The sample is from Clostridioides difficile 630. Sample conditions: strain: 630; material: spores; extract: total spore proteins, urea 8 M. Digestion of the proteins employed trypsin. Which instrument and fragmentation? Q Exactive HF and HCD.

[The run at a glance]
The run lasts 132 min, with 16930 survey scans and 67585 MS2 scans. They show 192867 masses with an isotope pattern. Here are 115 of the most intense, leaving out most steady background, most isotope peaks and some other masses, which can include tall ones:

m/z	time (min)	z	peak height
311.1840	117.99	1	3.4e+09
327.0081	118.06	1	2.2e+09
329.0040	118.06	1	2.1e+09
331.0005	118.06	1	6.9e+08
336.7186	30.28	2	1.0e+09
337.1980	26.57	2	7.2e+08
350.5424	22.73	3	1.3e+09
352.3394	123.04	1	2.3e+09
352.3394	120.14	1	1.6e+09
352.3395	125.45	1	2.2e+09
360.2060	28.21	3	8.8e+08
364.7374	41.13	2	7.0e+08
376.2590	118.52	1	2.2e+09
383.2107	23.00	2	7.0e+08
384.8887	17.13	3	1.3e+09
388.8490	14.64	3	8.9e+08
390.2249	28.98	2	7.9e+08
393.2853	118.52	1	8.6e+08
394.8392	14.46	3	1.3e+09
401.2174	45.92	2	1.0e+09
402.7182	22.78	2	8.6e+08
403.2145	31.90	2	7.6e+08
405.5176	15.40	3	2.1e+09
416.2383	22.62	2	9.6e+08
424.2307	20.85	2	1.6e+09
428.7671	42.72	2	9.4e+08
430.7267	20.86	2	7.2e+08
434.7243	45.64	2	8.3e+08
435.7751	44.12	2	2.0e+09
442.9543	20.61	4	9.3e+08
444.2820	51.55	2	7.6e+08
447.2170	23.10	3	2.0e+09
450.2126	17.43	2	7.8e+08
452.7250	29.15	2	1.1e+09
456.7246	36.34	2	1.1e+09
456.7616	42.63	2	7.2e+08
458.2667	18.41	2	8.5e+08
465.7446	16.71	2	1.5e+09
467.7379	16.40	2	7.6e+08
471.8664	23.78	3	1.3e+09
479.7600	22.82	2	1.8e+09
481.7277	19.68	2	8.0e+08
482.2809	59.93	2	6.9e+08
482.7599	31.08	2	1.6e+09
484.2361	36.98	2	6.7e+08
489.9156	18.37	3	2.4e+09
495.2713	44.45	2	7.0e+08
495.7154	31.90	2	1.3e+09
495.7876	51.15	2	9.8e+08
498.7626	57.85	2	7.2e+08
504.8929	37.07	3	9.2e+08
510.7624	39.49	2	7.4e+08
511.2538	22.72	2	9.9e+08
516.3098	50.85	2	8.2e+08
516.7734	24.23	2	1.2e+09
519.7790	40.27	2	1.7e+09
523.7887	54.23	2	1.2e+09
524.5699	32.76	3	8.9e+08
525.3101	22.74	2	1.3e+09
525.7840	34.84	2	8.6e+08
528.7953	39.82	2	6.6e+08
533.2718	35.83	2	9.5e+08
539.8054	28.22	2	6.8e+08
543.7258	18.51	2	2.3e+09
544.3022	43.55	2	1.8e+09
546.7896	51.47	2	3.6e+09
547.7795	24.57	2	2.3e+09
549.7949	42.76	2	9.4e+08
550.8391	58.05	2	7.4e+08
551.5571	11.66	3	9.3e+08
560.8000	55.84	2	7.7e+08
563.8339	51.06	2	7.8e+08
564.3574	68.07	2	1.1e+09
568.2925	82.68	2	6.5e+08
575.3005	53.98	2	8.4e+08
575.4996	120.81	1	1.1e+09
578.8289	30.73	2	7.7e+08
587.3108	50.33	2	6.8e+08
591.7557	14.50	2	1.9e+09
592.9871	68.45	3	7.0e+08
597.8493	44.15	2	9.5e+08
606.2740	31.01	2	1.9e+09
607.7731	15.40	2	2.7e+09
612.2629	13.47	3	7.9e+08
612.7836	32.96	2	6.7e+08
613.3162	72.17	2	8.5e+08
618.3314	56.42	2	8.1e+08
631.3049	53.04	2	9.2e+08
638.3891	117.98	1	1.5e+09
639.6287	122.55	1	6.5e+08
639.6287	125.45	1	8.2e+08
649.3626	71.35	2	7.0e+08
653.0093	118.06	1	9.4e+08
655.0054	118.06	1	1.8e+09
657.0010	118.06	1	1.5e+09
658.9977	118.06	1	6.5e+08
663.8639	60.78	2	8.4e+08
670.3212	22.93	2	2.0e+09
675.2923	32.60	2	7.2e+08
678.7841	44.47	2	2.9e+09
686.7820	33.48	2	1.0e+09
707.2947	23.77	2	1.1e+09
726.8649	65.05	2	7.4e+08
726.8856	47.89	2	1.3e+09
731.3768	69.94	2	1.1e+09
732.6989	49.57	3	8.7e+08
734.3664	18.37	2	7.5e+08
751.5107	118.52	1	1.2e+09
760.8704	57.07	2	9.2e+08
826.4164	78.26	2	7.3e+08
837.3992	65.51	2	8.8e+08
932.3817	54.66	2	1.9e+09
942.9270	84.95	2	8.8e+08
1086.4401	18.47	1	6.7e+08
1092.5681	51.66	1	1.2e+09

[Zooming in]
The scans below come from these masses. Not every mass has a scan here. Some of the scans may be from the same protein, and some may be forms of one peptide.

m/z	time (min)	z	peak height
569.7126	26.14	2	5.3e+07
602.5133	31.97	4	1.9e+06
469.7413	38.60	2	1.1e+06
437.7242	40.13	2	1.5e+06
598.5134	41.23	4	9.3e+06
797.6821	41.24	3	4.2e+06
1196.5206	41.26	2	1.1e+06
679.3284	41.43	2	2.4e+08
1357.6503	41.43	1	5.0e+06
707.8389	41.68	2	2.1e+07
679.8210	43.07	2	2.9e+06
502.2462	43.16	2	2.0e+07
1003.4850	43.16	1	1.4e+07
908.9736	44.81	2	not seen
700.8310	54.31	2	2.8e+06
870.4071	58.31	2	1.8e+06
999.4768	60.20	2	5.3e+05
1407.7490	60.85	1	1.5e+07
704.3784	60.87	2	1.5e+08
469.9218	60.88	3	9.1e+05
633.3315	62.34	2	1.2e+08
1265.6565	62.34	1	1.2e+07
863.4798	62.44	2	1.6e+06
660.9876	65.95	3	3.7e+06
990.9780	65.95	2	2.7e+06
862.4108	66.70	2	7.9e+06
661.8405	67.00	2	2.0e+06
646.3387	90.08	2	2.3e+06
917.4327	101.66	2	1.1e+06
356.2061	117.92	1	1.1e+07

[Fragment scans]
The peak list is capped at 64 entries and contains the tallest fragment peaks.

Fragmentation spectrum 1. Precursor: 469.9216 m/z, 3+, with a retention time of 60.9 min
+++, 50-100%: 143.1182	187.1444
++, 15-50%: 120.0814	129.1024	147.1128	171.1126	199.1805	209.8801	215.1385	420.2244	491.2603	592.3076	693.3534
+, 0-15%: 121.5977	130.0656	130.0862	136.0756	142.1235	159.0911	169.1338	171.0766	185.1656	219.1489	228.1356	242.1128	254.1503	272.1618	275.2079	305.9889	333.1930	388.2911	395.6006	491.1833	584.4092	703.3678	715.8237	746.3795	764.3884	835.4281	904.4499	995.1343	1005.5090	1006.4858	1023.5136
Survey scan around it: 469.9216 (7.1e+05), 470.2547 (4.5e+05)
Interpreted peaks:
| m/z | ion |
|---|---|
| 147.11 | y1 |
| 333.19 | y2 |
| 420.22 | y3 |
| 491.26 | y4 |
| 592.31 | y5 |
| 693.35 | y6 |
| 764.39 | y7 |
| 835.43 | y8 |
| 1023.51 | y10 |
| 171.11 | b2 |
| 272.16 | b3 |
| 129.10 | y1-H2O |
| 130.09 | y1-NH3 |
| 746.38 | y7-H2O |
| 904.45 | y9-H2O |
| 1005.51 | y10-H2O |
| 1006.49 | y10-NH3 |
| 254.15 | b3-H2O |
| 143.12 | a2 |
| 187.14 | int. IT-CO |
| 215.14 | int. IT |
| 159.09 | imm W |
Peptide: GITITSAATTASWK
Est. probability: 99%
Protein: Elongation factor G (fusA, Q18CF4)

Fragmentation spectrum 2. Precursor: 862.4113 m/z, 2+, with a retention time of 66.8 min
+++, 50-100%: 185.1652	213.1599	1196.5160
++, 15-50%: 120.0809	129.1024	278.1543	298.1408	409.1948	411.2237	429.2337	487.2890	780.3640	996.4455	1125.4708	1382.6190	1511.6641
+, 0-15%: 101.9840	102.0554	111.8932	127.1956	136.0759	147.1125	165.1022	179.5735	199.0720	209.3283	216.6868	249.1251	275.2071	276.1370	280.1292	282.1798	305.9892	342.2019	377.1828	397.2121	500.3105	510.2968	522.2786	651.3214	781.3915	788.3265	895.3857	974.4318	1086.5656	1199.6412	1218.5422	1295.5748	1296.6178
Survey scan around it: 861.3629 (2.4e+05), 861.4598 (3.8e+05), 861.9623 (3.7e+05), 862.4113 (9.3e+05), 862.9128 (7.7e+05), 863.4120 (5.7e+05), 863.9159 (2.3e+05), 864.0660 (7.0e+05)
Interpreted peaks:
| m/z | ion |
|---|---|
| 147.11 | y1 |
| 278.15 | y2 |
| 409.19 | y3 |
| 522.28 | y4 |
| 651.32 | y5 |
| 780.36 | y6 |
| 895.39 | y7 |
| 996.45 | y8 |
| 1125.47 | y9 |
| 1196.52 | y10 |
| 1295.57 | y11 |
| 1382.62 | y12 |
| 1511.66 | y13 |
| 213.16 | b2 |
| 342.20 | b3 |
| 429.23 | b4 |
| 129.10 | y1-H2O |
| 411.22 | b4-H2O |
| 510.30 | b5-H2O |
| 185.17 | a2 |
| 102.06 | imm E |
Peptide: LVESVAETDEELMMK
Est. probability: 99%
Protein: Elongation factor G (fusA, Q18CF4)

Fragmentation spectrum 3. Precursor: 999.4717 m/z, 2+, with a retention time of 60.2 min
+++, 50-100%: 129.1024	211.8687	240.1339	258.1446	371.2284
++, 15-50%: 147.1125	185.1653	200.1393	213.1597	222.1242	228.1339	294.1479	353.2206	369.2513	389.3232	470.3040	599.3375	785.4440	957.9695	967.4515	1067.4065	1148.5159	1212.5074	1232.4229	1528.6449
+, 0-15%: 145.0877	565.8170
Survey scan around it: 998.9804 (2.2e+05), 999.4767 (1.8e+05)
Interpreted peaks:
| m/z | ion |
|---|---|
| 147.11 | y1 |
| 294.15 | y2 |
| 1212.51 | y10 |
| 258.14 | b2 |
| 371.23 | b3 |
| 599.34 | b5 |
| 785.44 | b7 |
| 129.10 | y1-H2O |
| 1148.52 | y10-CH4SO |
| 240.13 | b2-H2O |
| 353.22 | b3-H2O |
| 185.17 | int. LV-CO |
| 213.16 | int. LV |
Peptide: EKLVESVAETDEELMM[+15.9949]K isolated at M+1
Est. probability: 85%
Other candidates: EKLVESVAETDEELM[+15.9949]MK isolated at M+1 (5%)
The peaks do not settle the modification site.
Protein: Elongation factor G (fusA, Q18CF4)

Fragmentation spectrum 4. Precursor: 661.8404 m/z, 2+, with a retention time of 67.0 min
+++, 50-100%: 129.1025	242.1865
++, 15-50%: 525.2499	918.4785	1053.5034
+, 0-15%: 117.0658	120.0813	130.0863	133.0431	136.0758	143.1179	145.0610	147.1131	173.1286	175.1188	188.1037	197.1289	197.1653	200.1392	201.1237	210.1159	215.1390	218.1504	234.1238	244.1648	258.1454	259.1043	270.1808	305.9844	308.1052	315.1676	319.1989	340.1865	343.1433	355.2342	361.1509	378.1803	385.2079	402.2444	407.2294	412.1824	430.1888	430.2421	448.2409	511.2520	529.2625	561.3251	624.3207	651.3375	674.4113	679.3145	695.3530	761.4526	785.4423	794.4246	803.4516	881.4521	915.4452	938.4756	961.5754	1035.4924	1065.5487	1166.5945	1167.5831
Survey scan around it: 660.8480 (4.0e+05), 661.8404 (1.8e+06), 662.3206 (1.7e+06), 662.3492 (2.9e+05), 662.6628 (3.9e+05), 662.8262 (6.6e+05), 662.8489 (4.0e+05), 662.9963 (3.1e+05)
Interpreted peaks:
| m/z | ion |
|---|---|
| 147.11 | y1 |
| 218.15 | y2 |
| 378.18 | y3 |
| 525.25 | y4 |
| 624.32 | y5 |
| 695.35 | y6 |
| 794.42 | y7 |
| 881.45 | y8 |
| 938.48 | y9 |
| 1053.50 | y10 |
| 1166.59 | y11 |
| 270.18 | b2 |
| 385.21 | b3 |
| 529.26 | b5 |
| 130.09 | y1-NH3 |
| 200.14 | y2-H2O |
| 201.12 | y2-NH3 |
| 361.15 | y3-NH3 |
| 1035.49 | y10-H2O |
| 511.25 | b5-H2O |
| 129.10 | a1 |
| 242.19 | a2 |
| 117.07 | int. GS-CO |
| 145.06 | int. GS |
| 258.15 | int. SVA |
| 308.11 | int. FC[+57.0215] |
| 315.17 | int. GSVA |
| 120.08 | imm F |
| 133.04 | imm C(cam) |
Peptide: [+57.0215]-VLDGSVAVFC[+57.0215]AK
Est. probability: 90%
Protein: Elongation factor G (fusA, Q18CF4)

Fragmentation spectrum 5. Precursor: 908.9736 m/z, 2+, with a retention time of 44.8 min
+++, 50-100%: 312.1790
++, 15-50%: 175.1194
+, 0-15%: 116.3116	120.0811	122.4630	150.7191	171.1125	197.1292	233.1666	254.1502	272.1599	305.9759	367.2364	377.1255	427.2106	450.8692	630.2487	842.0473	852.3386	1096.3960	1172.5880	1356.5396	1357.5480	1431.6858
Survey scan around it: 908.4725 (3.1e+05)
Interpreted peaks:
| m/z | ion |
|---|---|
| 175.12 | y1 |
| 312.18 | y2 |
| 427.21 | y3 |
| 1172.59 | y10 |
| 1431.69 | y13 |
| 171.11 | b2 |
| 272.16 | b3 |
| 254.15 | b3-H2O |
| 367.24 | b4-H2O |
Peptide: GITITSAATTASWKDHR isolated at M+1
Est. probability: 90%
Protein: Elongation factor G (fusA, Q18CF4)

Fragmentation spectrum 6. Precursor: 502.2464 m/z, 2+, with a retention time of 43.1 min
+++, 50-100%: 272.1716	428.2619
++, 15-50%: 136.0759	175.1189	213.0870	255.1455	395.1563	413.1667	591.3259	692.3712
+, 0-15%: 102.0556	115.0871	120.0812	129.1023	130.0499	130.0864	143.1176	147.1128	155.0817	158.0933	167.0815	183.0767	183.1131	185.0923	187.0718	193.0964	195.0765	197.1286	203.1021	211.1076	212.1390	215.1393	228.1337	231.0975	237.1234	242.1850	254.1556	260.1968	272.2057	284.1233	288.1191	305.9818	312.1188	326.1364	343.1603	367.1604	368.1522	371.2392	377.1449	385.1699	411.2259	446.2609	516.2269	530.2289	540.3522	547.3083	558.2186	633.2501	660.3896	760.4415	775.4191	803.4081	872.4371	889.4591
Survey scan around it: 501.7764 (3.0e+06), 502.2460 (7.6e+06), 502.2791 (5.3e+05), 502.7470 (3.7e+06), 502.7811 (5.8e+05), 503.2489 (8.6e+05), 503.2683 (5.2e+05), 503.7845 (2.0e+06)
Interpreted peaks:
| m/z | ion |
|---|---|
| 175.12 | y1 |
| 272.17 | y2 |
| 371.24 | y3 |
| 428.26 | y4 |
| 591.33 | y5 |
| 692.37 | y6 |
| 183.08 | b2 |
| 312.12 | b3 |
| 413.17 | b4 |
| 633.25 | b6 |
| 158.09 | y1-NH3 |
| 255.15 | y2-NH3 |
| 803.41 | y7-H2O |
| 395.16 | b4-H2O |
| 558.22 | b5-H2O |
| 155.08 | a2 |
| 284.12 | a3 |
| 385.17 | a4 |
| 197.13 | int. VP |
| 203.10 | int. ET-CO |
| 213.09 | int. ET-H2O |
| 231.10 | int. ET |
| 102.06 | imm E |
| 136.08 | imm Y |
Peptide: [-17.0265]-QAETYGVPR
Est. probability: 99%
Protein: Elongation factor G (fusA, Q18CF4)

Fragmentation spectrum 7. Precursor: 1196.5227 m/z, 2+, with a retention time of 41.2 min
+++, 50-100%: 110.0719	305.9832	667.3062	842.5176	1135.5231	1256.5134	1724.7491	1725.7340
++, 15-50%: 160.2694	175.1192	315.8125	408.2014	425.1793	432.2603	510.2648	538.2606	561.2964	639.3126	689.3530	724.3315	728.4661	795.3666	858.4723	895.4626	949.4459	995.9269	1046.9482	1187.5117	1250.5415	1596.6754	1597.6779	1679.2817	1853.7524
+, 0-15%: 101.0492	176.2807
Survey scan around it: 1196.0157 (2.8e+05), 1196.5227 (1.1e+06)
Interpreted peaks:
| m/z | ion |
|---|---|
| 175.12 | y1 |
| 432.26 | y3 |
| 561.30 | y4 |
| 689.35 | y5 |
| 949.45 | y7 |
| 1135.52 | y8 |
| 1250.54 | y9 |
| 1596.68 | y12 |
| 1724.75 | y14 |
| 1853.75 | y15 |
| 995.93 | y16++ |
| 538.26 | b5 |
| 667.31 | b6 |
| 724.33 | b7 |
| 795.37 | b8 |
| 1256.51 | b12 |
| 510.26 | a5 |
| 639.31 | a6 |
| 1187.51 | parent-NH3++ |
| 425.18 | int. GETH |
| 110.07 | imm H |
| 1597.68 | y12 iso1 |
Peptide: IGETHEGASQMDWMEQEKER isolated at M+1
Est. probability: 99%
Protein: Elongation factor G (fusA, Q18CF4)

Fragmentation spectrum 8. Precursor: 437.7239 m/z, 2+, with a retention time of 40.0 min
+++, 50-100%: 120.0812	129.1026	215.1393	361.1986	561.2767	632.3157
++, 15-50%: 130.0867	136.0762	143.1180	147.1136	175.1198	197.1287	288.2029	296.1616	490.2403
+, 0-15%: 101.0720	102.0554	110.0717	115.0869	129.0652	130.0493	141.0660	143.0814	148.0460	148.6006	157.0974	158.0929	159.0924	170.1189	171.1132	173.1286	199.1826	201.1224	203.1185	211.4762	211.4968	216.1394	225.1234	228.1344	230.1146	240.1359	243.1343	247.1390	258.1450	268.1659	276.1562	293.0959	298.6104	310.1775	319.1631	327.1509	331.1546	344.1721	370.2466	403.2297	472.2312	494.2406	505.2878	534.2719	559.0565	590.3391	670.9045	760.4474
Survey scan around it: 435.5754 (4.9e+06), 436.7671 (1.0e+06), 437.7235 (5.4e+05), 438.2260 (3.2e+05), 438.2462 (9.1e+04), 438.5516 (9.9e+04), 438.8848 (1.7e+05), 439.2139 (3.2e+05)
Interpreted peaks:
| m/z | ion |
|---|---|
| 175.12 | y1 |
| 361.20 | y2 |
| 490.24 | y3 |
| 561.28 | y4 |
| 632.32 | y5 |
| 243.13 | b2 |
| 158.09 | y1-NH3 |
| 344.17 | y2-NH3 |
| 472.23 | y3-H2O |
| 225.12 | b2-H2O |
| 296.16 | b3-H2O |
| 102.06 | a1 |
| 215.14 | a2 |
| 115.09 | int. AA-CO |
| 143.08 | int. AA |
| 159.09 | imm W |
Peptide: ELAAEWR
Est. probability: 99%
Protein: Elongation factor G (fusA, Q18CF4)

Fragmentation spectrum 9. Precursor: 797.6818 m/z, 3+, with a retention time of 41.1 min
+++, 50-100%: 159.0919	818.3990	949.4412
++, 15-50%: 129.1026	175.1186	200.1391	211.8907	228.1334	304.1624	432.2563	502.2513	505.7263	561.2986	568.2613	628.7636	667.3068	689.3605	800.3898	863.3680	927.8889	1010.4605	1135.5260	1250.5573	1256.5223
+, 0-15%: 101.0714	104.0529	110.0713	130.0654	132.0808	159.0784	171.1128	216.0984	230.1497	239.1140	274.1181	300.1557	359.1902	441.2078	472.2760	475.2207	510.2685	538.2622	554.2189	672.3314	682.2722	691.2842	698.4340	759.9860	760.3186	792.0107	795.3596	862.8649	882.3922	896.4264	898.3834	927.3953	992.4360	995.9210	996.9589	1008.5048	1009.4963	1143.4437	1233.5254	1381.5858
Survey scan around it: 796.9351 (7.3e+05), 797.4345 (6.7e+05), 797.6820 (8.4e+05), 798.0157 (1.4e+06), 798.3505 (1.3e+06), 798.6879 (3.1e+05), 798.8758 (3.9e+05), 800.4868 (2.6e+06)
Interpreted peaks:
| m/z | ion |
|---|---|
| 175.12 | y1 |
| 304.16 | y2 |
| 432.26 | y3 |
| 561.30 | y4 |
| 689.36 | y5 |
| 818.40 | y6 |
| 949.44 | y7 |
| 475.22 | y7++ |
| 1135.53 | y8 |
| 568.26 | y8++ |
| 1250.56 | y9 |
| 1381.59 | y10 |
| 691.28 | y10++ |
| 862.86 | y14++ |
| 927.40 | y15++ |
| 995.92 | y16++ |
| 759.99 | y19+++ |
| 171.11 | b2 |
| 300.16 | b3 |
| 538.26 | b5 |
| 667.31 | b6 |
| 795.36 | b8 |
| 882.39 | b9 |
| 1010.46 | b10 |
| 505.73 | b10++ |
| 1256.52 | b12 |
| 628.76 | b12++ |
| 672.33 | y5-NH3 |
| 800.39 | y6-H2O |
| 1233.53 | y9-NH3 |
| 992.44 | b10-H2O |
| 510.27 | a5 |
| 792.01 | parent-NH3+++ |
| 216.10 | int. SQ |
| 239.11 | int. TH |
| 101.07 | imm Q |
| 104.05 | imm M |
| 110.07 | imm H |
| 159.09 | imm W |
| 760.32 | y19+++ iso1 |
| 863.37 | y14++ iso1 |
Peptide: IGETHEGASQMDWMEQEKER
Est. probability: 99%
Protein: Elongation factor G (fusA, Q18CF4)

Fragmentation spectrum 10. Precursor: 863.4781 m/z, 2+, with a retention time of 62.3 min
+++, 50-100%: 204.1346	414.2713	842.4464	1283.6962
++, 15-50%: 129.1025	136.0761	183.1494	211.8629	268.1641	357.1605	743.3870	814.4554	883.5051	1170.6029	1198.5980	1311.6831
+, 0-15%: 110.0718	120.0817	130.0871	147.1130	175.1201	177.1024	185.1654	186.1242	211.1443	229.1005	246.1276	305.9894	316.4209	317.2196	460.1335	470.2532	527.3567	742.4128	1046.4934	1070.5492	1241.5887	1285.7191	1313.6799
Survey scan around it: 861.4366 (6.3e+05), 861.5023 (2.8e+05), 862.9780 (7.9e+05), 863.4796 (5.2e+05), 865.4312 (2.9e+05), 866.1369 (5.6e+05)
Interpreted peaks:
| m/z | ion |
|---|---|
| 147.11 | y1 |
| 204.13 | y2 |
| 317.22 | y3 |
| 414.27 | y4 |
| 527.36 | y5 |
| 883.51 | y8 |
| 743.39 | b7 |
| 842.45 | b8 |
| 470.25 | b9++ |
| 1070.55 | b10 |
| 1198.60 | b11 |
| 1311.68 | b12 |
| 129.10 | y1-H2O |
| 130.09 | y1-NH3 |
| 186.12 | y2-H2O |
| 814.46 | a8 |
| 1170.60 | a11 |
| 1283.70 | a12 |
| 183.15 | int. LP-CO |
| 211.14 | int. LP |
| 229.10 | int. PM |
| 268.16 | int. AVP |
| 357.16 | int. PMQ |
Peptide: SRLNSNAVPMQLPIGK isolated at M+1
Est. probability: 99%
Protein: Elongation factor G (fusA, Q18CF4)

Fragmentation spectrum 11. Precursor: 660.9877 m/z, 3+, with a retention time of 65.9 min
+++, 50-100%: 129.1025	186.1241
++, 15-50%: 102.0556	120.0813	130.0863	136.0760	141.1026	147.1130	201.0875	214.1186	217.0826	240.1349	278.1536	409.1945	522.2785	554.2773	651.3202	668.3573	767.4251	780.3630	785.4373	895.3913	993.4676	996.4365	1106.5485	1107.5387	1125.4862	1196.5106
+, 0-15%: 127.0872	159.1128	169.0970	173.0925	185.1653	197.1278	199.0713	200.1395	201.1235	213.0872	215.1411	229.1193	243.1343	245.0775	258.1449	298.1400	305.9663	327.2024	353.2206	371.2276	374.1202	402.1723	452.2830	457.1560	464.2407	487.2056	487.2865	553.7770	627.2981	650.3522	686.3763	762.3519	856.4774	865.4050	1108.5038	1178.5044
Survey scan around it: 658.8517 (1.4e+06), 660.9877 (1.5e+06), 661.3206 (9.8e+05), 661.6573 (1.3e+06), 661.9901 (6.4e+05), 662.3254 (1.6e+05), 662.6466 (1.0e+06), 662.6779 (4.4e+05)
Relative to scan 2, this peptide measures about 257.13 Da heavier. Shared peaks include that scan's y3, y4, y5, y6, y7, y8, y9 and y10. Shifted by that mass: scan 2's b4 to 686.38 (b6 here).
Interpreted peaks:
| m/z | ion |
|---|---|
| 147.11 | y1 |
| 278.15 | y2 |
| 409.19 | y3 |
| 522.28 | y4 |
| 651.32 | y5 |
| 780.36 | y6 |
| 895.39 | y7 |
| 996.44 | y8 |
| 1125.49 | y9 |
| 1196.51 | y10 |
| 258.14 | b2 |
| 371.23 | b3 |
| 686.38 | b6 |
| 785.44 | b7 |
| 856.48 | b8 |
| 129.10 | y1-H2O |
| 130.09 | y1-NH3 |
| 762.35 | y6-H2O |
| 1178.50 | y10-H2O |
| 240.13 | b2-H2O |
| 353.22 | b3-H2O |
| 452.28 | b4-H2O |
| 668.36 | b6-H2O |
| 767.43 | b7-H2O |
| 102.06 | a1 |
| 173.09 | int. AE-CO |
| 199.07 | int. ES-H2O |
| 201.09 | int. AE |
| 201.12 | int. VE-CO |
| 215.14 | int. EL-CO |
| 217.08 | int. ES |
| 229.12 | int. VE |
| 243.13 | int. EL |
| 245.08 | int. DE |
| 374.12 | int. DEE |
| 487.21 | int. DEEL |
Peptide: EKLVESVAETDEELMMK
Est. probability: 99%
Protein: Elongation factor G (fusA, Q18CF4)

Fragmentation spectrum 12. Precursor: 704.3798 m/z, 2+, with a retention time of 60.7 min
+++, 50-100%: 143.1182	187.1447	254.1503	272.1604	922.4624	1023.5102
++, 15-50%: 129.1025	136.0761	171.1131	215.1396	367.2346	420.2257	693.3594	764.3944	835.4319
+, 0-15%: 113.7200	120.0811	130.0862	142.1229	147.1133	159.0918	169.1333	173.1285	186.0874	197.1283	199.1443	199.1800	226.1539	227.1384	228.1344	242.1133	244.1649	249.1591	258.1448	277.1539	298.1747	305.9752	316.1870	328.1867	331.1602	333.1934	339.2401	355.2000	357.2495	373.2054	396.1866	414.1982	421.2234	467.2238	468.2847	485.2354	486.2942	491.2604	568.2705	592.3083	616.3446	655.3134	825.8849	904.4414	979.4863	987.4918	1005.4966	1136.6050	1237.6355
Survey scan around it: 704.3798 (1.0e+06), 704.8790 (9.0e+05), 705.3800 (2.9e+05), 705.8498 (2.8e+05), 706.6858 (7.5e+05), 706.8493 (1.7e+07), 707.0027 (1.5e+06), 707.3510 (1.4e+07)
Same neutral mass as scan 1, in a different charge state and at about the same time. Recurring here: scan 1's y2, y3, y4, y5, y6, y7, y8 and y10.
Interpreted peaks:
| m/z | ion |
|---|---|
| 147.11 | y1 |
| 333.19 | y2 |
| 420.23 | y3 |
| 491.26 | y4 |
| 592.31 | y5 |
| 693.36 | y6 |
| 764.39 | y7 |
| 835.43 | y8 |
| 922.46 | y9 |
| 1023.51 | y10 |
| 1136.61 | y11 |
| 1237.64 | y12 |
| 171.11 | b2 |
| 272.16 | b3 |
| 486.29 | b5 |
| 129.10 | y1-H2O |
| 130.09 | y1-NH3 |
| 904.44 | y9-H2O |
| 1005.50 | y10-H2O |
| 254.15 | b3-H2O |
| 367.23 | b4-H2O |
| 468.28 | b5-H2O |
| 143.12 | a2 |
| 244.16 | a3 |
| 187.14 | int. IT-CO |
| 197.13 | int. IT-H2O |
| 215.14 | int. IT |
| 298.17 | int. TIT-H2O |
| 316.19 | int. TIT |
| 331.16 | int. TSAA |
| 159.09 | imm W |
Peptide: GITITSAATTASWK
Est. probability: 99%
Protein: Elongation factor G (fusA, Q18CF4)

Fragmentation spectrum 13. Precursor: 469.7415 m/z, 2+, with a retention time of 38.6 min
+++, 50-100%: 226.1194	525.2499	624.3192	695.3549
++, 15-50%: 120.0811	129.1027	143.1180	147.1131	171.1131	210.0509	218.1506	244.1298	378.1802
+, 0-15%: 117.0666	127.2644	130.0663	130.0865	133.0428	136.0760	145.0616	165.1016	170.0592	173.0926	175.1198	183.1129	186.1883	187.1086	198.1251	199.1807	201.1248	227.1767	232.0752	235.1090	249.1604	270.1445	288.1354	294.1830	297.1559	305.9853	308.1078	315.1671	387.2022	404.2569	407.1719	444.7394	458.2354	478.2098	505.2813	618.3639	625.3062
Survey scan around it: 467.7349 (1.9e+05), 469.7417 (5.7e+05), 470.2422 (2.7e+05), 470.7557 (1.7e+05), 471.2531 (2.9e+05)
Relative to scan 4, this peptide measures about 384.20 Da lighter. Recurring here: that scan's y1, y2, y3, y4, y5 and y6. Shifted by that mass: scan 4's b5 to 145.06 (b2 here).
Interpreted peaks:
| m/z | ion |
|---|---|
| 147.11 | y1 |
| 218.15 | y2 |
| 378.18 | y3 |
| 525.25 | y4 |
| 624.32 | y5 |
| 695.35 | y6 |
| 145.06 | b2 |
| 244.13 | b3 |
| 315.17 | b4 |
| 129.10 | y1-H2O |
| 130.09 | y1-NH3 |
| 201.12 | y2-NH3 |
| 226.12 | b3-H2O |
| 297.16 | b4-H2O |
| 117.07 | a2 |
| 143.12 | int. VA-CO |
| 171.11 | int. VA |
| 187.11 | int. SV |
| 232.08 | int. C[+57.0215]A |
| 308.11 | int. FC[+57.0215] |
| 478.21 | int. AVFC[+57.0215] |
| 120.08 | imm F |
| 133.04 | imm C(cam) |
Peptide: GSVAVFC[+57.0215]AK
Est. probability: 99%
Protein: Elongation factor G (fusA, Q18CF4)

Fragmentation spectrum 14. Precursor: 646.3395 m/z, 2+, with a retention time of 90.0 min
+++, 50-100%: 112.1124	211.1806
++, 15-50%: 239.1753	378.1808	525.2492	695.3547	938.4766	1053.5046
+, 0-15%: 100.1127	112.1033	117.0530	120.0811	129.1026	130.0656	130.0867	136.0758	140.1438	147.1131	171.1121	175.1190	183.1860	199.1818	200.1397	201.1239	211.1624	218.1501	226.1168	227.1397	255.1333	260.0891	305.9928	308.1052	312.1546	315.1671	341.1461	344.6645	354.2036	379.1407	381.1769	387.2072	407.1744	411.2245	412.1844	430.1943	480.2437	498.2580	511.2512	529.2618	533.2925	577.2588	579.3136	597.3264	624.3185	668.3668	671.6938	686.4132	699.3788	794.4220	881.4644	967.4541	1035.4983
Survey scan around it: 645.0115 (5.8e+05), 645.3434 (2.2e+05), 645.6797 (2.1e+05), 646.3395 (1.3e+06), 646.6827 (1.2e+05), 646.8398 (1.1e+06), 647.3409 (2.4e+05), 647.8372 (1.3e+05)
Relative to scan 4, this peptide measures about 31.00 Da lighter. The peaks in common include scan 4's y3, y4, y5, y6, y7, y8, y9 and y10. Shifted by that mass: scan 4's b2 to 239.18, b3 to 354.20, b5 to 498.26.
Interpreted peaks:
| m/z | ion |
|---|---|
| 147.11 | y1 |
| 218.15 | y2 |
| 378.18 | y3 |
| 525.25 | y4 |
| 624.32 | y5 |
| 695.35 | y6 |
| 794.42 | y7 |
| 881.46 | y8 |
| 938.48 | y9 |
| 1053.50 | y10 |
| 239.18 | b2 |
| 354.20 | b3 |
| 411.22 | b4 |
| 498.26 | b5 |
| 597.33 | b6 |
| 668.37 | b7 |
| 129.10 | y1-H2O |
| 130.09 | y1-NH3 |
| 200.14 | y2-H2O |
| 201.12 | y2-NH3 |
| 1035.50 | y10-H2O |
| 480.24 | b5-H2O |
| 579.31 | b6-H2O |
| 211.18 | a2 |
| 171.11 | int. VA |
| 260.09 | int. DGS |
| 308.11 | int. FC[+57.0215] |
| 315.17 | int. GSVA |
| 407.17 | int. VFC[+57.0215] |
| 120.08 | imm F |
Peptide: [+26.0157]-VLDGSVAVFC[+57.0215]AK
Est. probability: 85%
Protein: Elongation factor G (fusA, Q18CF4)

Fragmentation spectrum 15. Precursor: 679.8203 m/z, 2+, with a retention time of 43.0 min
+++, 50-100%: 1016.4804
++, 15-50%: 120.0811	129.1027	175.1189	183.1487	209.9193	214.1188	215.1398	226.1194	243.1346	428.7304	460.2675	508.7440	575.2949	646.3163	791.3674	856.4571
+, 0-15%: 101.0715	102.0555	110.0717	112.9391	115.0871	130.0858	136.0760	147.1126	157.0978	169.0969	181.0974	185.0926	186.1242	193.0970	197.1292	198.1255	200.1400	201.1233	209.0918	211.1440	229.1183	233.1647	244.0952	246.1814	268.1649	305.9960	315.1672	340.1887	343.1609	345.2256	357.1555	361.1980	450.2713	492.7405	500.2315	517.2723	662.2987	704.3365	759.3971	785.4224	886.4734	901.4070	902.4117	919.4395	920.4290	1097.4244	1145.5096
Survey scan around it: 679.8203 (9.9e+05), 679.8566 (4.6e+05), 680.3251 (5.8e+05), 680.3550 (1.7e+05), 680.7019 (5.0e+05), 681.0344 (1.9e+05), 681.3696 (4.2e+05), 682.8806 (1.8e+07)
Interpreted peaks:
| m/z | ion |
|---|---|
| 175.12 | y1 |
| 361.20 | y2 |
| 460.27 | y3 |
| 575.29 | y4 |
| 704.34 | y5 |
| 791.37 | y6 |
| 1016.48 | y8 |
| 508.74 | y8++ |
| 214.12 | b3 |
| 343.16 | b4 |
| 500.23 | y8-NH3++ |
| 186.12 | a3 |
| 315.17 | a4 |
| 129.10 | int. GV-CO |
| 157.10 | int. GV |
| 198.13 | int. PQ-CO |
| 201.12 | int. VE-CO |
| 226.12 | int. PQ |
| 229.12 | int. VE |
| 101.07 | imm Q |
| 102.06 | imm E |
Peptide: GGVEPQSEN[+0.9840]VWR
Est. probability: 99%
Protein: Elongation factor G (fusA, Q18CF4)

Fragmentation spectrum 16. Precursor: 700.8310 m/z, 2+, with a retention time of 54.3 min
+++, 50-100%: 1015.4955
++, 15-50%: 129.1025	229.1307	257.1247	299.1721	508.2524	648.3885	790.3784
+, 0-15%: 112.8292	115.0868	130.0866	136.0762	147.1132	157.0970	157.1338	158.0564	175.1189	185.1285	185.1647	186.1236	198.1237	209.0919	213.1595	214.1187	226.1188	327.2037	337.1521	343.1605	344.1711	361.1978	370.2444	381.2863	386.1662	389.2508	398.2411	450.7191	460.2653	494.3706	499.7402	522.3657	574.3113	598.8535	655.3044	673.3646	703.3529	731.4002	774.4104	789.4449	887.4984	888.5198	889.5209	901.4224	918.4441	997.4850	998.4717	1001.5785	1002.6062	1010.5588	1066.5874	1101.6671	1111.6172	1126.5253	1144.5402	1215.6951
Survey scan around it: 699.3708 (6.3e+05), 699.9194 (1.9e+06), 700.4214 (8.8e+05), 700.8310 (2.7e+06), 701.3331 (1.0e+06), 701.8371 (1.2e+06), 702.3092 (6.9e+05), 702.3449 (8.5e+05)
Relative to scan 15, this peptide measures about 42.02 Da heavier. Shared peaks include that scan's y1, y2 and y3.
Interpreted peaks:
| m/z | ion |
|---|---|
| 175.12 | y1 |
| 361.20 | y2 |
| 460.27 | y3 |
| 574.31 | y4 |
| 703.35 | y5 |
| 790.38 | y6 |
| 918.44 | y7 |
| 1015.50 | y8 |
| 508.25 | y8++ |
| 1144.54 | y9 |
| 158.06 | b2 |
| 257.12 | b3 |
| 386.17 | b4 |
| 344.17 | y2-NH3 |
| 901.42 | y7-NH3 |
| 450.72 | y7-H2O++ |
| 997.49 | y8-H2O |
| 998.47 | y8-NH3 |
| 499.74 | y8-NH3++ |
| 1126.53 | y9-H2O |
| 229.13 | a3 |
| 129.10 | int. GV-CO |
| 157.10 | int. GV |
| 186.12 | int. NV-CO |
| 198.12 | int. PQ-CO |
| 214.12 | int. NV |
| 226.12 | int. PQ |
| 343.16 | int. ENV |
| 655.30 | int. PQSENV |
Peptide: [+43.0058]-GGVEPQSENVWR
Est. probability: 85%
Protein: Elongation factor G (fusA, Q18CF4)

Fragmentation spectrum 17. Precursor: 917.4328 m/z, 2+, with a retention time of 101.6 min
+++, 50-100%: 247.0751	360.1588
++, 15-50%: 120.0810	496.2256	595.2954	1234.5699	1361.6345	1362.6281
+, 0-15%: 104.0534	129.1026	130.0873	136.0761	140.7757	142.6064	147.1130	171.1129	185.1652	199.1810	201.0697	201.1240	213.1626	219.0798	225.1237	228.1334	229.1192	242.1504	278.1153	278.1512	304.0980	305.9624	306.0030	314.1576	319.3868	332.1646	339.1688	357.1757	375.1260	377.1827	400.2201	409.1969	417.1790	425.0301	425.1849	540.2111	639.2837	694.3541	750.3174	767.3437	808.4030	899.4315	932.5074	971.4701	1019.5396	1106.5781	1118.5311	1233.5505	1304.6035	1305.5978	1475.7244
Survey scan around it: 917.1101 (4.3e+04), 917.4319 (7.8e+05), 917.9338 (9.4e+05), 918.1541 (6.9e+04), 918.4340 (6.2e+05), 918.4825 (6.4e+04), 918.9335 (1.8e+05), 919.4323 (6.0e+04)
Interpreted peaks:
| m/z | ion |
|---|---|
| 147.11 | y1 |
| 278.15 | y2 |
| 409.20 | y3 |
| 496.23 | y4 |
| 595.30 | y5 |
| 694.35 | y6 |
| 808.40 | y7 |
| 971.47 | y8 |
| 1118.53 | y9 |
| 1233.55 | y10 |
| 1304.60 | y11 |
| 1361.63 | y12 |
| 247.08 | b2 |
| 360.16 | b3 |
| 129.10 | y1-H2O |
| 130.09 | y1-NH3 |
| 219.08 | a2 |
| 332.16 | a3 |
| 171.11 | int. LG |
| 201.12 | int. DI-CO |
| 229.12 | int. DI |
| 242.15 | int. LGA |
| 278.12 | int. YN |
| 357.18 | int. LGAD |
| 377.18 | int. YNV |
| 400.22 | int. NVVS |
| 425.18 | int. FYN |
| 540.21 | int. DFYN |
| 104.05 | imm M |
| 120.08 | imm F |
| 136.08 | imm Y |
| 1305.60 | y11 iso1 |
| 1362.63 | y12 iso1 |
Peptide: MDILGADFYNVVSMMK
Est. probability: 99%
Protein: Elongation factor G (fusA, Q18CF4)

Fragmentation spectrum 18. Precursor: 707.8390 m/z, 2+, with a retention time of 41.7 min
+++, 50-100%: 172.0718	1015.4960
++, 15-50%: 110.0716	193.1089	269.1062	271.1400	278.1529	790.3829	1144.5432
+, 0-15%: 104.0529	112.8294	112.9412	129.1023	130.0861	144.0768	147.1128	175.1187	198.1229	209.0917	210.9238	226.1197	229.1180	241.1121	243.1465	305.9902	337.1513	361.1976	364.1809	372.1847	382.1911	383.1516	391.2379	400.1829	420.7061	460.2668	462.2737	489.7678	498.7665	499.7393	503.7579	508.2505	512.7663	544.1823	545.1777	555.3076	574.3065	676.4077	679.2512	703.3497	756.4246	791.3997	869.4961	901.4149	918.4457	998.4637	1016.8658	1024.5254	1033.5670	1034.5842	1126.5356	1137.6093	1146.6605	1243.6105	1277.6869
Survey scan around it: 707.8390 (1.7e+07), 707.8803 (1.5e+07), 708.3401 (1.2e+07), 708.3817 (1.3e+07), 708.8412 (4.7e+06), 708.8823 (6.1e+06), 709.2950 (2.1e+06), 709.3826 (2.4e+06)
Relative to scan 16, the neutral mass is about 14.02 Da heavier. The peaks in common include scan 16's y3, y4, y5, y6, y7, y8, y8++ and y9. Moved by the same mass: that scan's b2 to 172.07, b3 to 271.14, b4 to 400.18.
Interpreted peaks:
| m/z | ion |
|---|---|
| 175.12 | y1 |
| 361.20 | y2 |
| 460.27 | y3 |
| 574.31 | y4 |
| 703.35 | y5 |
| 790.38 | y6 |
| 918.45 | y7 |
| 1015.50 | y8 |
| 508.25 | y8++ |
| 1144.54 | y9 |
| 1243.61 | y10 |
| 172.07 | b2 |
| 271.14 | b3 |
| 400.18 | b4 |
| 901.41 | y7-NH3 |
| 998.46 | y8-NH3 |
| 499.74 | y8-NH3++ |
| 1126.54 | y9-H2O |
| 144.08 | a2 |
| 243.15 | a3 |
| 372.18 | a4 |
| 198.12 | int. PQ-CO |
| 226.12 | int. PQ |
| 229.12 | int. VE |
Peptide: [+57.0215]-GGVEPQSENVWR
Est. probability: 70%
Protein: Elongation factor G (fusA, Q18CF4), if the peptide is right

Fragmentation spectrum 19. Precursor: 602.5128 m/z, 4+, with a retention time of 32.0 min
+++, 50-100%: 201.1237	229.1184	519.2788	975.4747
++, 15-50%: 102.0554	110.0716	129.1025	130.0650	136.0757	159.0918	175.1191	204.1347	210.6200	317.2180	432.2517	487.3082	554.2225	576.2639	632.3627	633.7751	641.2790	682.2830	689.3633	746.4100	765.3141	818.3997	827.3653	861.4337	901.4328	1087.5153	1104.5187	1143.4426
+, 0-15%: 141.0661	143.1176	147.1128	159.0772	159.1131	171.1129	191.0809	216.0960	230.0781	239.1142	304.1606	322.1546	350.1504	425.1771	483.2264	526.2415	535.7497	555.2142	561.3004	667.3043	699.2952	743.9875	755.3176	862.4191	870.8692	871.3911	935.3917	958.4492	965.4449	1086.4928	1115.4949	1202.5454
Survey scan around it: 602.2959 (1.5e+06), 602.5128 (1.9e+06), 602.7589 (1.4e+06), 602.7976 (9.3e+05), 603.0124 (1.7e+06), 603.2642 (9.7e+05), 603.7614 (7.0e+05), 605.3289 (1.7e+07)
Against scan 9, the neutral mass is about 16.00 Da heavier. Recurring here: that scan's b2, b6, y1, y2, y3, y4, y5 and y6. Shifted by that mass, divided by the ion's charge: scan 9's y7 to 965.44, y7++ to 483.23, y8++ to 576.26, y10++ to 699.30, y14++ to 870.87.
Interpreted peaks:
| m/z | ion |
|---|---|
| 175.12 | y1 |
| 304.16 | y2 |
| 432.25 | y3 |
| 561.30 | y4 |
| 689.36 | y5 |
| 818.40 | y6 |
| 965.44 | y7 |
| 483.23 | y7++ |
| 576.26 | y8++ |
| 633.78 | y9++ |
| 699.30 | y10++ |
| 870.87 | y14++ |
| 935.39 | y15++ |
| 765.31 | y19+++ |
| 171.11 | b2 |
| 667.30 | b6 |
| 901.43 | y7-CH4SO |
| 1087.52 | y8-CH4SO |
| 1202.55 | y9-CH4SO |
| 143.12 | a2 |
| 216.10 | int. GAS |
| 425.18 | int. GETH |
| 102.06 | imm E |
| 110.07 | imm H |
| 159.09 | imm W |
Peptide: IGETHEGASQMDWM[+15.9949]EQEKER
Est. probability: 99%
Protein: Elongation factor G (fusA, Q18CF4)

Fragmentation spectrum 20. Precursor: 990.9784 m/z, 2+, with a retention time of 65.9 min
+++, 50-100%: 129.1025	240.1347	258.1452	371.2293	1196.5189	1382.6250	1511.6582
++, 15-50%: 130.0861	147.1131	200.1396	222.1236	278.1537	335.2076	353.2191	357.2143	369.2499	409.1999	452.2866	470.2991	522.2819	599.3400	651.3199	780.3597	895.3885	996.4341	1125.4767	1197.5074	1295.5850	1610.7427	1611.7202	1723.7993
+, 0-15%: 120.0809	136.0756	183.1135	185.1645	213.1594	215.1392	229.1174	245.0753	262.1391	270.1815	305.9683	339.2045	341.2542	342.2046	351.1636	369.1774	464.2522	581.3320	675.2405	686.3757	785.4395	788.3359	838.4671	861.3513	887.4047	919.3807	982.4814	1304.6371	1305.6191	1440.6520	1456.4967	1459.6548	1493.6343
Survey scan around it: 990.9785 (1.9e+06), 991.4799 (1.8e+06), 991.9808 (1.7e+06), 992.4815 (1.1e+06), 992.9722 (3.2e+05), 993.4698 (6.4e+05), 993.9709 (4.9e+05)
Same neutral mass as scan 11, at another charge and at about the same time. Shared peaks include scan 11's y3, y4, y5, y6, y7, y8, y9 and y10.
Interpreted peaks:
| m/z | ion |
|---|---|
| 147.11 | y1 |
| 278.15 | y2 |
| 409.20 | y3 |
| 522.28 | y4 |
| 651.32 | y5 |
| 780.36 | y6 |
| 895.39 | y7 |
| 996.43 | y8 |
| 1125.48 | y9 |
| 1196.52 | y10 |
| 1295.59 | y11 |
| 1382.63 | y12 |
| 1511.66 | y13 |
| 1610.74 | y14 |
| 1723.80 | y15 |
| 258.15 | b2 |
| 371.23 | b3 |
| 470.30 | b4 |
| 599.34 | b5 |
| 686.38 | b6 |
| 785.44 | b7 |
| 129.10 | y1-H2O |
| 130.09 | y1-NH3 |
| 1493.63 | y13-H2O |
| 240.13 | b2-H2O |
| 353.22 | b3-H2O |
| 452.29 | b4-H2O |
| 581.33 | b5-H2O |
| 838.47 | b8-H2O |
| 982.48 | parent-NH3++ |
| 185.16 | int. LV-CO |
| 213.16 | int. LV |
| 229.12 | int. VE |
| 245.08 | int. DE |
| 341.25 | int. KLV |
| 342.20 | int. LVE |
Peptide: EKLVESVAETDEELMMK
Est. probability: 99%
Protein: Elongation factor G (fusA, Q18CF4)

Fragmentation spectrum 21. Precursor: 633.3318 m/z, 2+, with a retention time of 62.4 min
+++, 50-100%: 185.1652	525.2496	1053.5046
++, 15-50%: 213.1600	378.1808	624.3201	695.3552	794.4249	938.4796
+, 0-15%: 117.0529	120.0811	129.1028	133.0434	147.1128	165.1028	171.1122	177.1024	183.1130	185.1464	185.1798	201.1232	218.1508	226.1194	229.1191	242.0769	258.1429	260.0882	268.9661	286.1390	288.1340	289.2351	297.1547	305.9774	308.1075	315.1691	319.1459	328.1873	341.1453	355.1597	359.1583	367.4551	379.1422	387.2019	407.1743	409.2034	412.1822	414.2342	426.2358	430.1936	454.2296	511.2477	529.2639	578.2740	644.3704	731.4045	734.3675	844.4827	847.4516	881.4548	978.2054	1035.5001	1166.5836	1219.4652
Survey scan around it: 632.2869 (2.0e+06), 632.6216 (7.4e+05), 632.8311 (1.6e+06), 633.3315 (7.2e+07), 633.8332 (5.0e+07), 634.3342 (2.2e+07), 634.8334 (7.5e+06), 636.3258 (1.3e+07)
Relative to scan 4, this peptide measures about 57.02 Da lighter. The peaks in common include scan 4's y4, y5, y6, y7, y8, y9, y10 and y11. Moved by the same mass: that scan's b2 to 213.16, b3 to 328.19.
Interpreted peaks:
| m/z | ion |
|---|---|
| 147.11 | y1 |
| 218.15 | y2 |
| 378.18 | y3 |
| 525.25 | y4 |
| 624.32 | y5 |
| 695.36 | y6 |
| 794.42 | y7 |
| 881.45 | y8 |
| 938.48 | y9 |
| 1053.50 | y10 |
| 1166.58 | y11 |
| 213.16 | b2 |
| 328.19 | b3 |
| 129.10 | y1-H2O |
| 201.12 | y2-NH3 |
| 1035.50 | y10-H2O |
| 454.23 | b5-H2O |
| 185.17 | a2 |
| 171.11 | int. VA |
| 229.12 | int. LD |
| 242.08 | int. DGS-H2O |
| 258.14 | int. SVA |
| 260.09 | int. DGS |
| 286.14 | int. LDG |
| 308.11 | int. FC[+57.0215] |
| 315.17 | int. GSVA |
| 359.16 | int. DGSV |
| 379.14 | int. FC[+57.0215]A |
| 407.17 | int. VFC[+57.0215] |
| 120.08 | imm F |
| 133.04 | imm C(cam) |
Peptide: VLDGSVAVFC[+57.0215]AK
Est. probability: 99%
Protein: Elongation factor G (fusA, Q18CF4)

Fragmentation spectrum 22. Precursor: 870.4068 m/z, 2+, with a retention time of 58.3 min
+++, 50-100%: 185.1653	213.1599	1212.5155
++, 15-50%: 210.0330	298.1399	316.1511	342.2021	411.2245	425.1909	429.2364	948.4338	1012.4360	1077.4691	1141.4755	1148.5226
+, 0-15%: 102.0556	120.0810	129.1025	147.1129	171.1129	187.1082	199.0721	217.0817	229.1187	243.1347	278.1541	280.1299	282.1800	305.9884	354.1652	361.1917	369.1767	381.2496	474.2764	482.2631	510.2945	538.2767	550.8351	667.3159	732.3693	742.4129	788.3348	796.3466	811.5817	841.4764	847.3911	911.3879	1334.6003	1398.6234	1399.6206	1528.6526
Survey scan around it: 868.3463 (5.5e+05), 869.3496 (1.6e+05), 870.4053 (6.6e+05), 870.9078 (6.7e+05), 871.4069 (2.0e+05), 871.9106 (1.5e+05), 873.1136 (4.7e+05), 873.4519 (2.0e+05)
Compared with scan 2, this peptide measures about 15.99 Da heavier. Recurring here: scan 2's b2, b3, b4, y1 and y2. Moved by the same mass: that scan's y3 to 425.19, y4 to 538.28, y5 to 667.32, y7 to 911.39, y8 to 1012.44.
Interpreted peaks:
| m/z | ion |
|---|---|
| 147.11 | y1 |
| 278.15 | y2 |
| 425.19 | y3 |
| 538.28 | y4 |
| 667.32 | y5 |
| 911.39 | y7 |
| 1012.44 | y8 |
| 1141.48 | y9 |
| 1212.52 | y10 |
| 1398.62 | y12 |
| 213.16 | b2 |
| 342.20 | b3 |
| 429.24 | b4 |
| 129.10 | y1-H2O |
| 361.19 | y3-CH4SO |
| 474.28 | y4-CH4SO |
| 847.39 | y7-CH4SO |
| 948.43 | y8-CH4SO |
| 1148.52 | y10-CH4SO |
| 411.22 | b4-H2O |
| 510.29 | b5-H2O |
| 185.17 | a2 |
| 171.11 | int. VA |
| 187.11 | int. SV |
| 199.07 | int. ES-H2O |
| 217.08 | int. ES |
| 229.12 | int. VE |
| 243.13 | int. EL |
| 298.14 | int. VES-H2O |
| 316.15 | int. VES |
| 102.06 | imm E |
| 1399.62 | y12 iso1 |
Peptide: LVESVAETDEELM[+15.9949]MK
Est. probability: 90%
Other candidates: LVESVAETDEELMM[+15.9949]K (5%)
The peaks do not settle the modification site.
Protein: Elongation factor G (fusA, Q18CF4)

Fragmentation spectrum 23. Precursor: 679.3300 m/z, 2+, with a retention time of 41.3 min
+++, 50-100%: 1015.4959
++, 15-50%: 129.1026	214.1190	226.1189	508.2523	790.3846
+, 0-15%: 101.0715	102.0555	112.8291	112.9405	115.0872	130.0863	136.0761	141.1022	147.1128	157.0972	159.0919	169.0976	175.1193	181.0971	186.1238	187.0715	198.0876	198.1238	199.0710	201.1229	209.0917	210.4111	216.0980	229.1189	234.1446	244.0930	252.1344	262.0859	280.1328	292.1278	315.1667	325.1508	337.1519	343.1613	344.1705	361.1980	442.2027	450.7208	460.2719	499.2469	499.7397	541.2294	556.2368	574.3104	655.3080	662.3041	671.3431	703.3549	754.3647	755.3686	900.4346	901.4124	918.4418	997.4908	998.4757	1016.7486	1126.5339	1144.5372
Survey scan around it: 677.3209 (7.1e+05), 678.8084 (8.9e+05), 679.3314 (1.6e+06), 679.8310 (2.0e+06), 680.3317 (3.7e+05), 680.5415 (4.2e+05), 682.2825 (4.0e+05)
Relative to scan 15, this peptide measures about 0.98 Da lighter. Shared peaks include scan 15's b3, b4, y1, y2 and y3. Shifted by that mass, divided by the ion's charge: that scan's y4 to 574.31, y5 to 703.35, y6 to 790.38, y8 to 1015.50, y8++ to 508.25.
Interpreted peaks:
| m/z | ion |
|---|---|
| 175.12 | y1 |
| 361.20 | y2 |
| 460.27 | y3 |
| 574.31 | y4 |
| 703.35 | y5 |
| 790.38 | y6 |
| 918.44 | y7 |
| 1015.50 | y8 |
| 508.25 | y8++ |
| 1144.54 | y9 |
| 214.12 | b3 |
| 343.16 | b4 |
| 655.31 | b7 |
| 344.17 | y2-NH3 |
| 900.43 | y7-H2O |
| 901.41 | y7-NH3 |
| 450.72 | y7-H2O++ |
| 997.49 | y8-H2O |
| 998.48 | y8-NH3 |
| 499.25 | y8-H2O++ |
| 499.74 | y8-NH3++ |
| 1126.53 | y9-H2O |
| 325.15 | b4-H2O |
| 186.12 | a3 |
| 315.17 | a4 |
| 129.10 | int. GV-CO |
| 157.10 | int. GV |
| 198.09 | int. QS-H2O |
| 198.12 | int. PQ-CO |
| 201.12 | int. VE-CO |
| 216.10 | int. QS |
| 226.12 | int. PQ |
| 229.12 | int. VE |
| 244.09 | int. EN |
| 556.24 | int. PQSEN |
| 101.07 | imm Q |
| 102.06 | imm E |
| 159.09 | imm W |
Peptide: GGVEPQSENVWR
Est. probability: 99%
Protein: Elongation factor G (fusA, Q18CF4)

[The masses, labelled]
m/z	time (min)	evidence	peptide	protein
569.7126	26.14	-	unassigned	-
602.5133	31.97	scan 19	IGETHEGASQMDWM[+15.9949]EQEKER	fusA
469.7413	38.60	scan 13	GSVAVFC[+57.0215]AK	fusA
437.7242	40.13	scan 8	ELAAEWR	fusA
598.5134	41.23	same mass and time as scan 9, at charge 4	IGETHEGASQMDWMEQEKER	fusA
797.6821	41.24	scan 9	IGETHEGASQMDWMEQEKER	fusA
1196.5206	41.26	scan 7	IGETHEGASQMDWMEQEKER isolated at M+1	fusA
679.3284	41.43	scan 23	GGVEPQSENVWR	fusA
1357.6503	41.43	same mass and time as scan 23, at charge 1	GGVEPQSENVWR	fusA
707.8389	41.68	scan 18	[+57.0215]-GGVEPQSENVWR (uncertain)	fusA, if the peptide is right
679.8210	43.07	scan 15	GGVEPQSEN[+0.9840]VWR	fusA
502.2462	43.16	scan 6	[-17.0265]-QAETYGVPR	fusA
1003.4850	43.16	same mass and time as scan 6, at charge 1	[-17.0265]-QAETYGVPR	fusA
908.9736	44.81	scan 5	GITITSAATTASWKDHR isolated at M+1	fusA
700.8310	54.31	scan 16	[+43.0058]-GGVEPQSENVWR	fusA
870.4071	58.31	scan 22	LVESVAETDEELM[+15.9949]MK (site uncertain)	fusA
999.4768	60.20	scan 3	EKLVESVAETDEELMM[+15.9949]K isolated at M+1 (site uncertain)	fusA
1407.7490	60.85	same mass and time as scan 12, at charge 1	GITITSAATTASWK	fusA
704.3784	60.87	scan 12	GITITSAATTASWK	fusA
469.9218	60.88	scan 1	GITITSAATTASWK	fusA
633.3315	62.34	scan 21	VLDGSVAVFC[+57.0215]AK	fusA
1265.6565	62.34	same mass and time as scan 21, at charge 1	VLDGSVAVFC[+57.0215]AK	fusA
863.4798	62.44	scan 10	SRLNSNAVPMQLPIGK isolated at M+1	fusA
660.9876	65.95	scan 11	EKLVESVAETDEELMMK	fusA
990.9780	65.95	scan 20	EKLVESVAETDEELMMK	fusA
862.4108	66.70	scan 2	LVESVAETDEELMMK	fusA
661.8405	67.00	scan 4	[+57.0215]-VLDGSVAVFC[+57.0215]AK	fusA
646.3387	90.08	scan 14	[+26.0157]-VLDGSVAVFC[+57.0215]AK	fusA
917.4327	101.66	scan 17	MDILGADFYNVVSMMK	fusA
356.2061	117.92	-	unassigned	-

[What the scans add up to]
- Scans 1, 2, 3, 4, 5, 6, 7, 8, 9, 10, 11, 12, 13, 14, 15, 16, 17, 19, 20, 21, 22 and 23: 12 peptides of Elongation factor G (fusA, Q18CF4). These scans cover residues 40-76, 98-130, 137-168 and 205-228 of its 688 residues. Scan 18 may belong here too.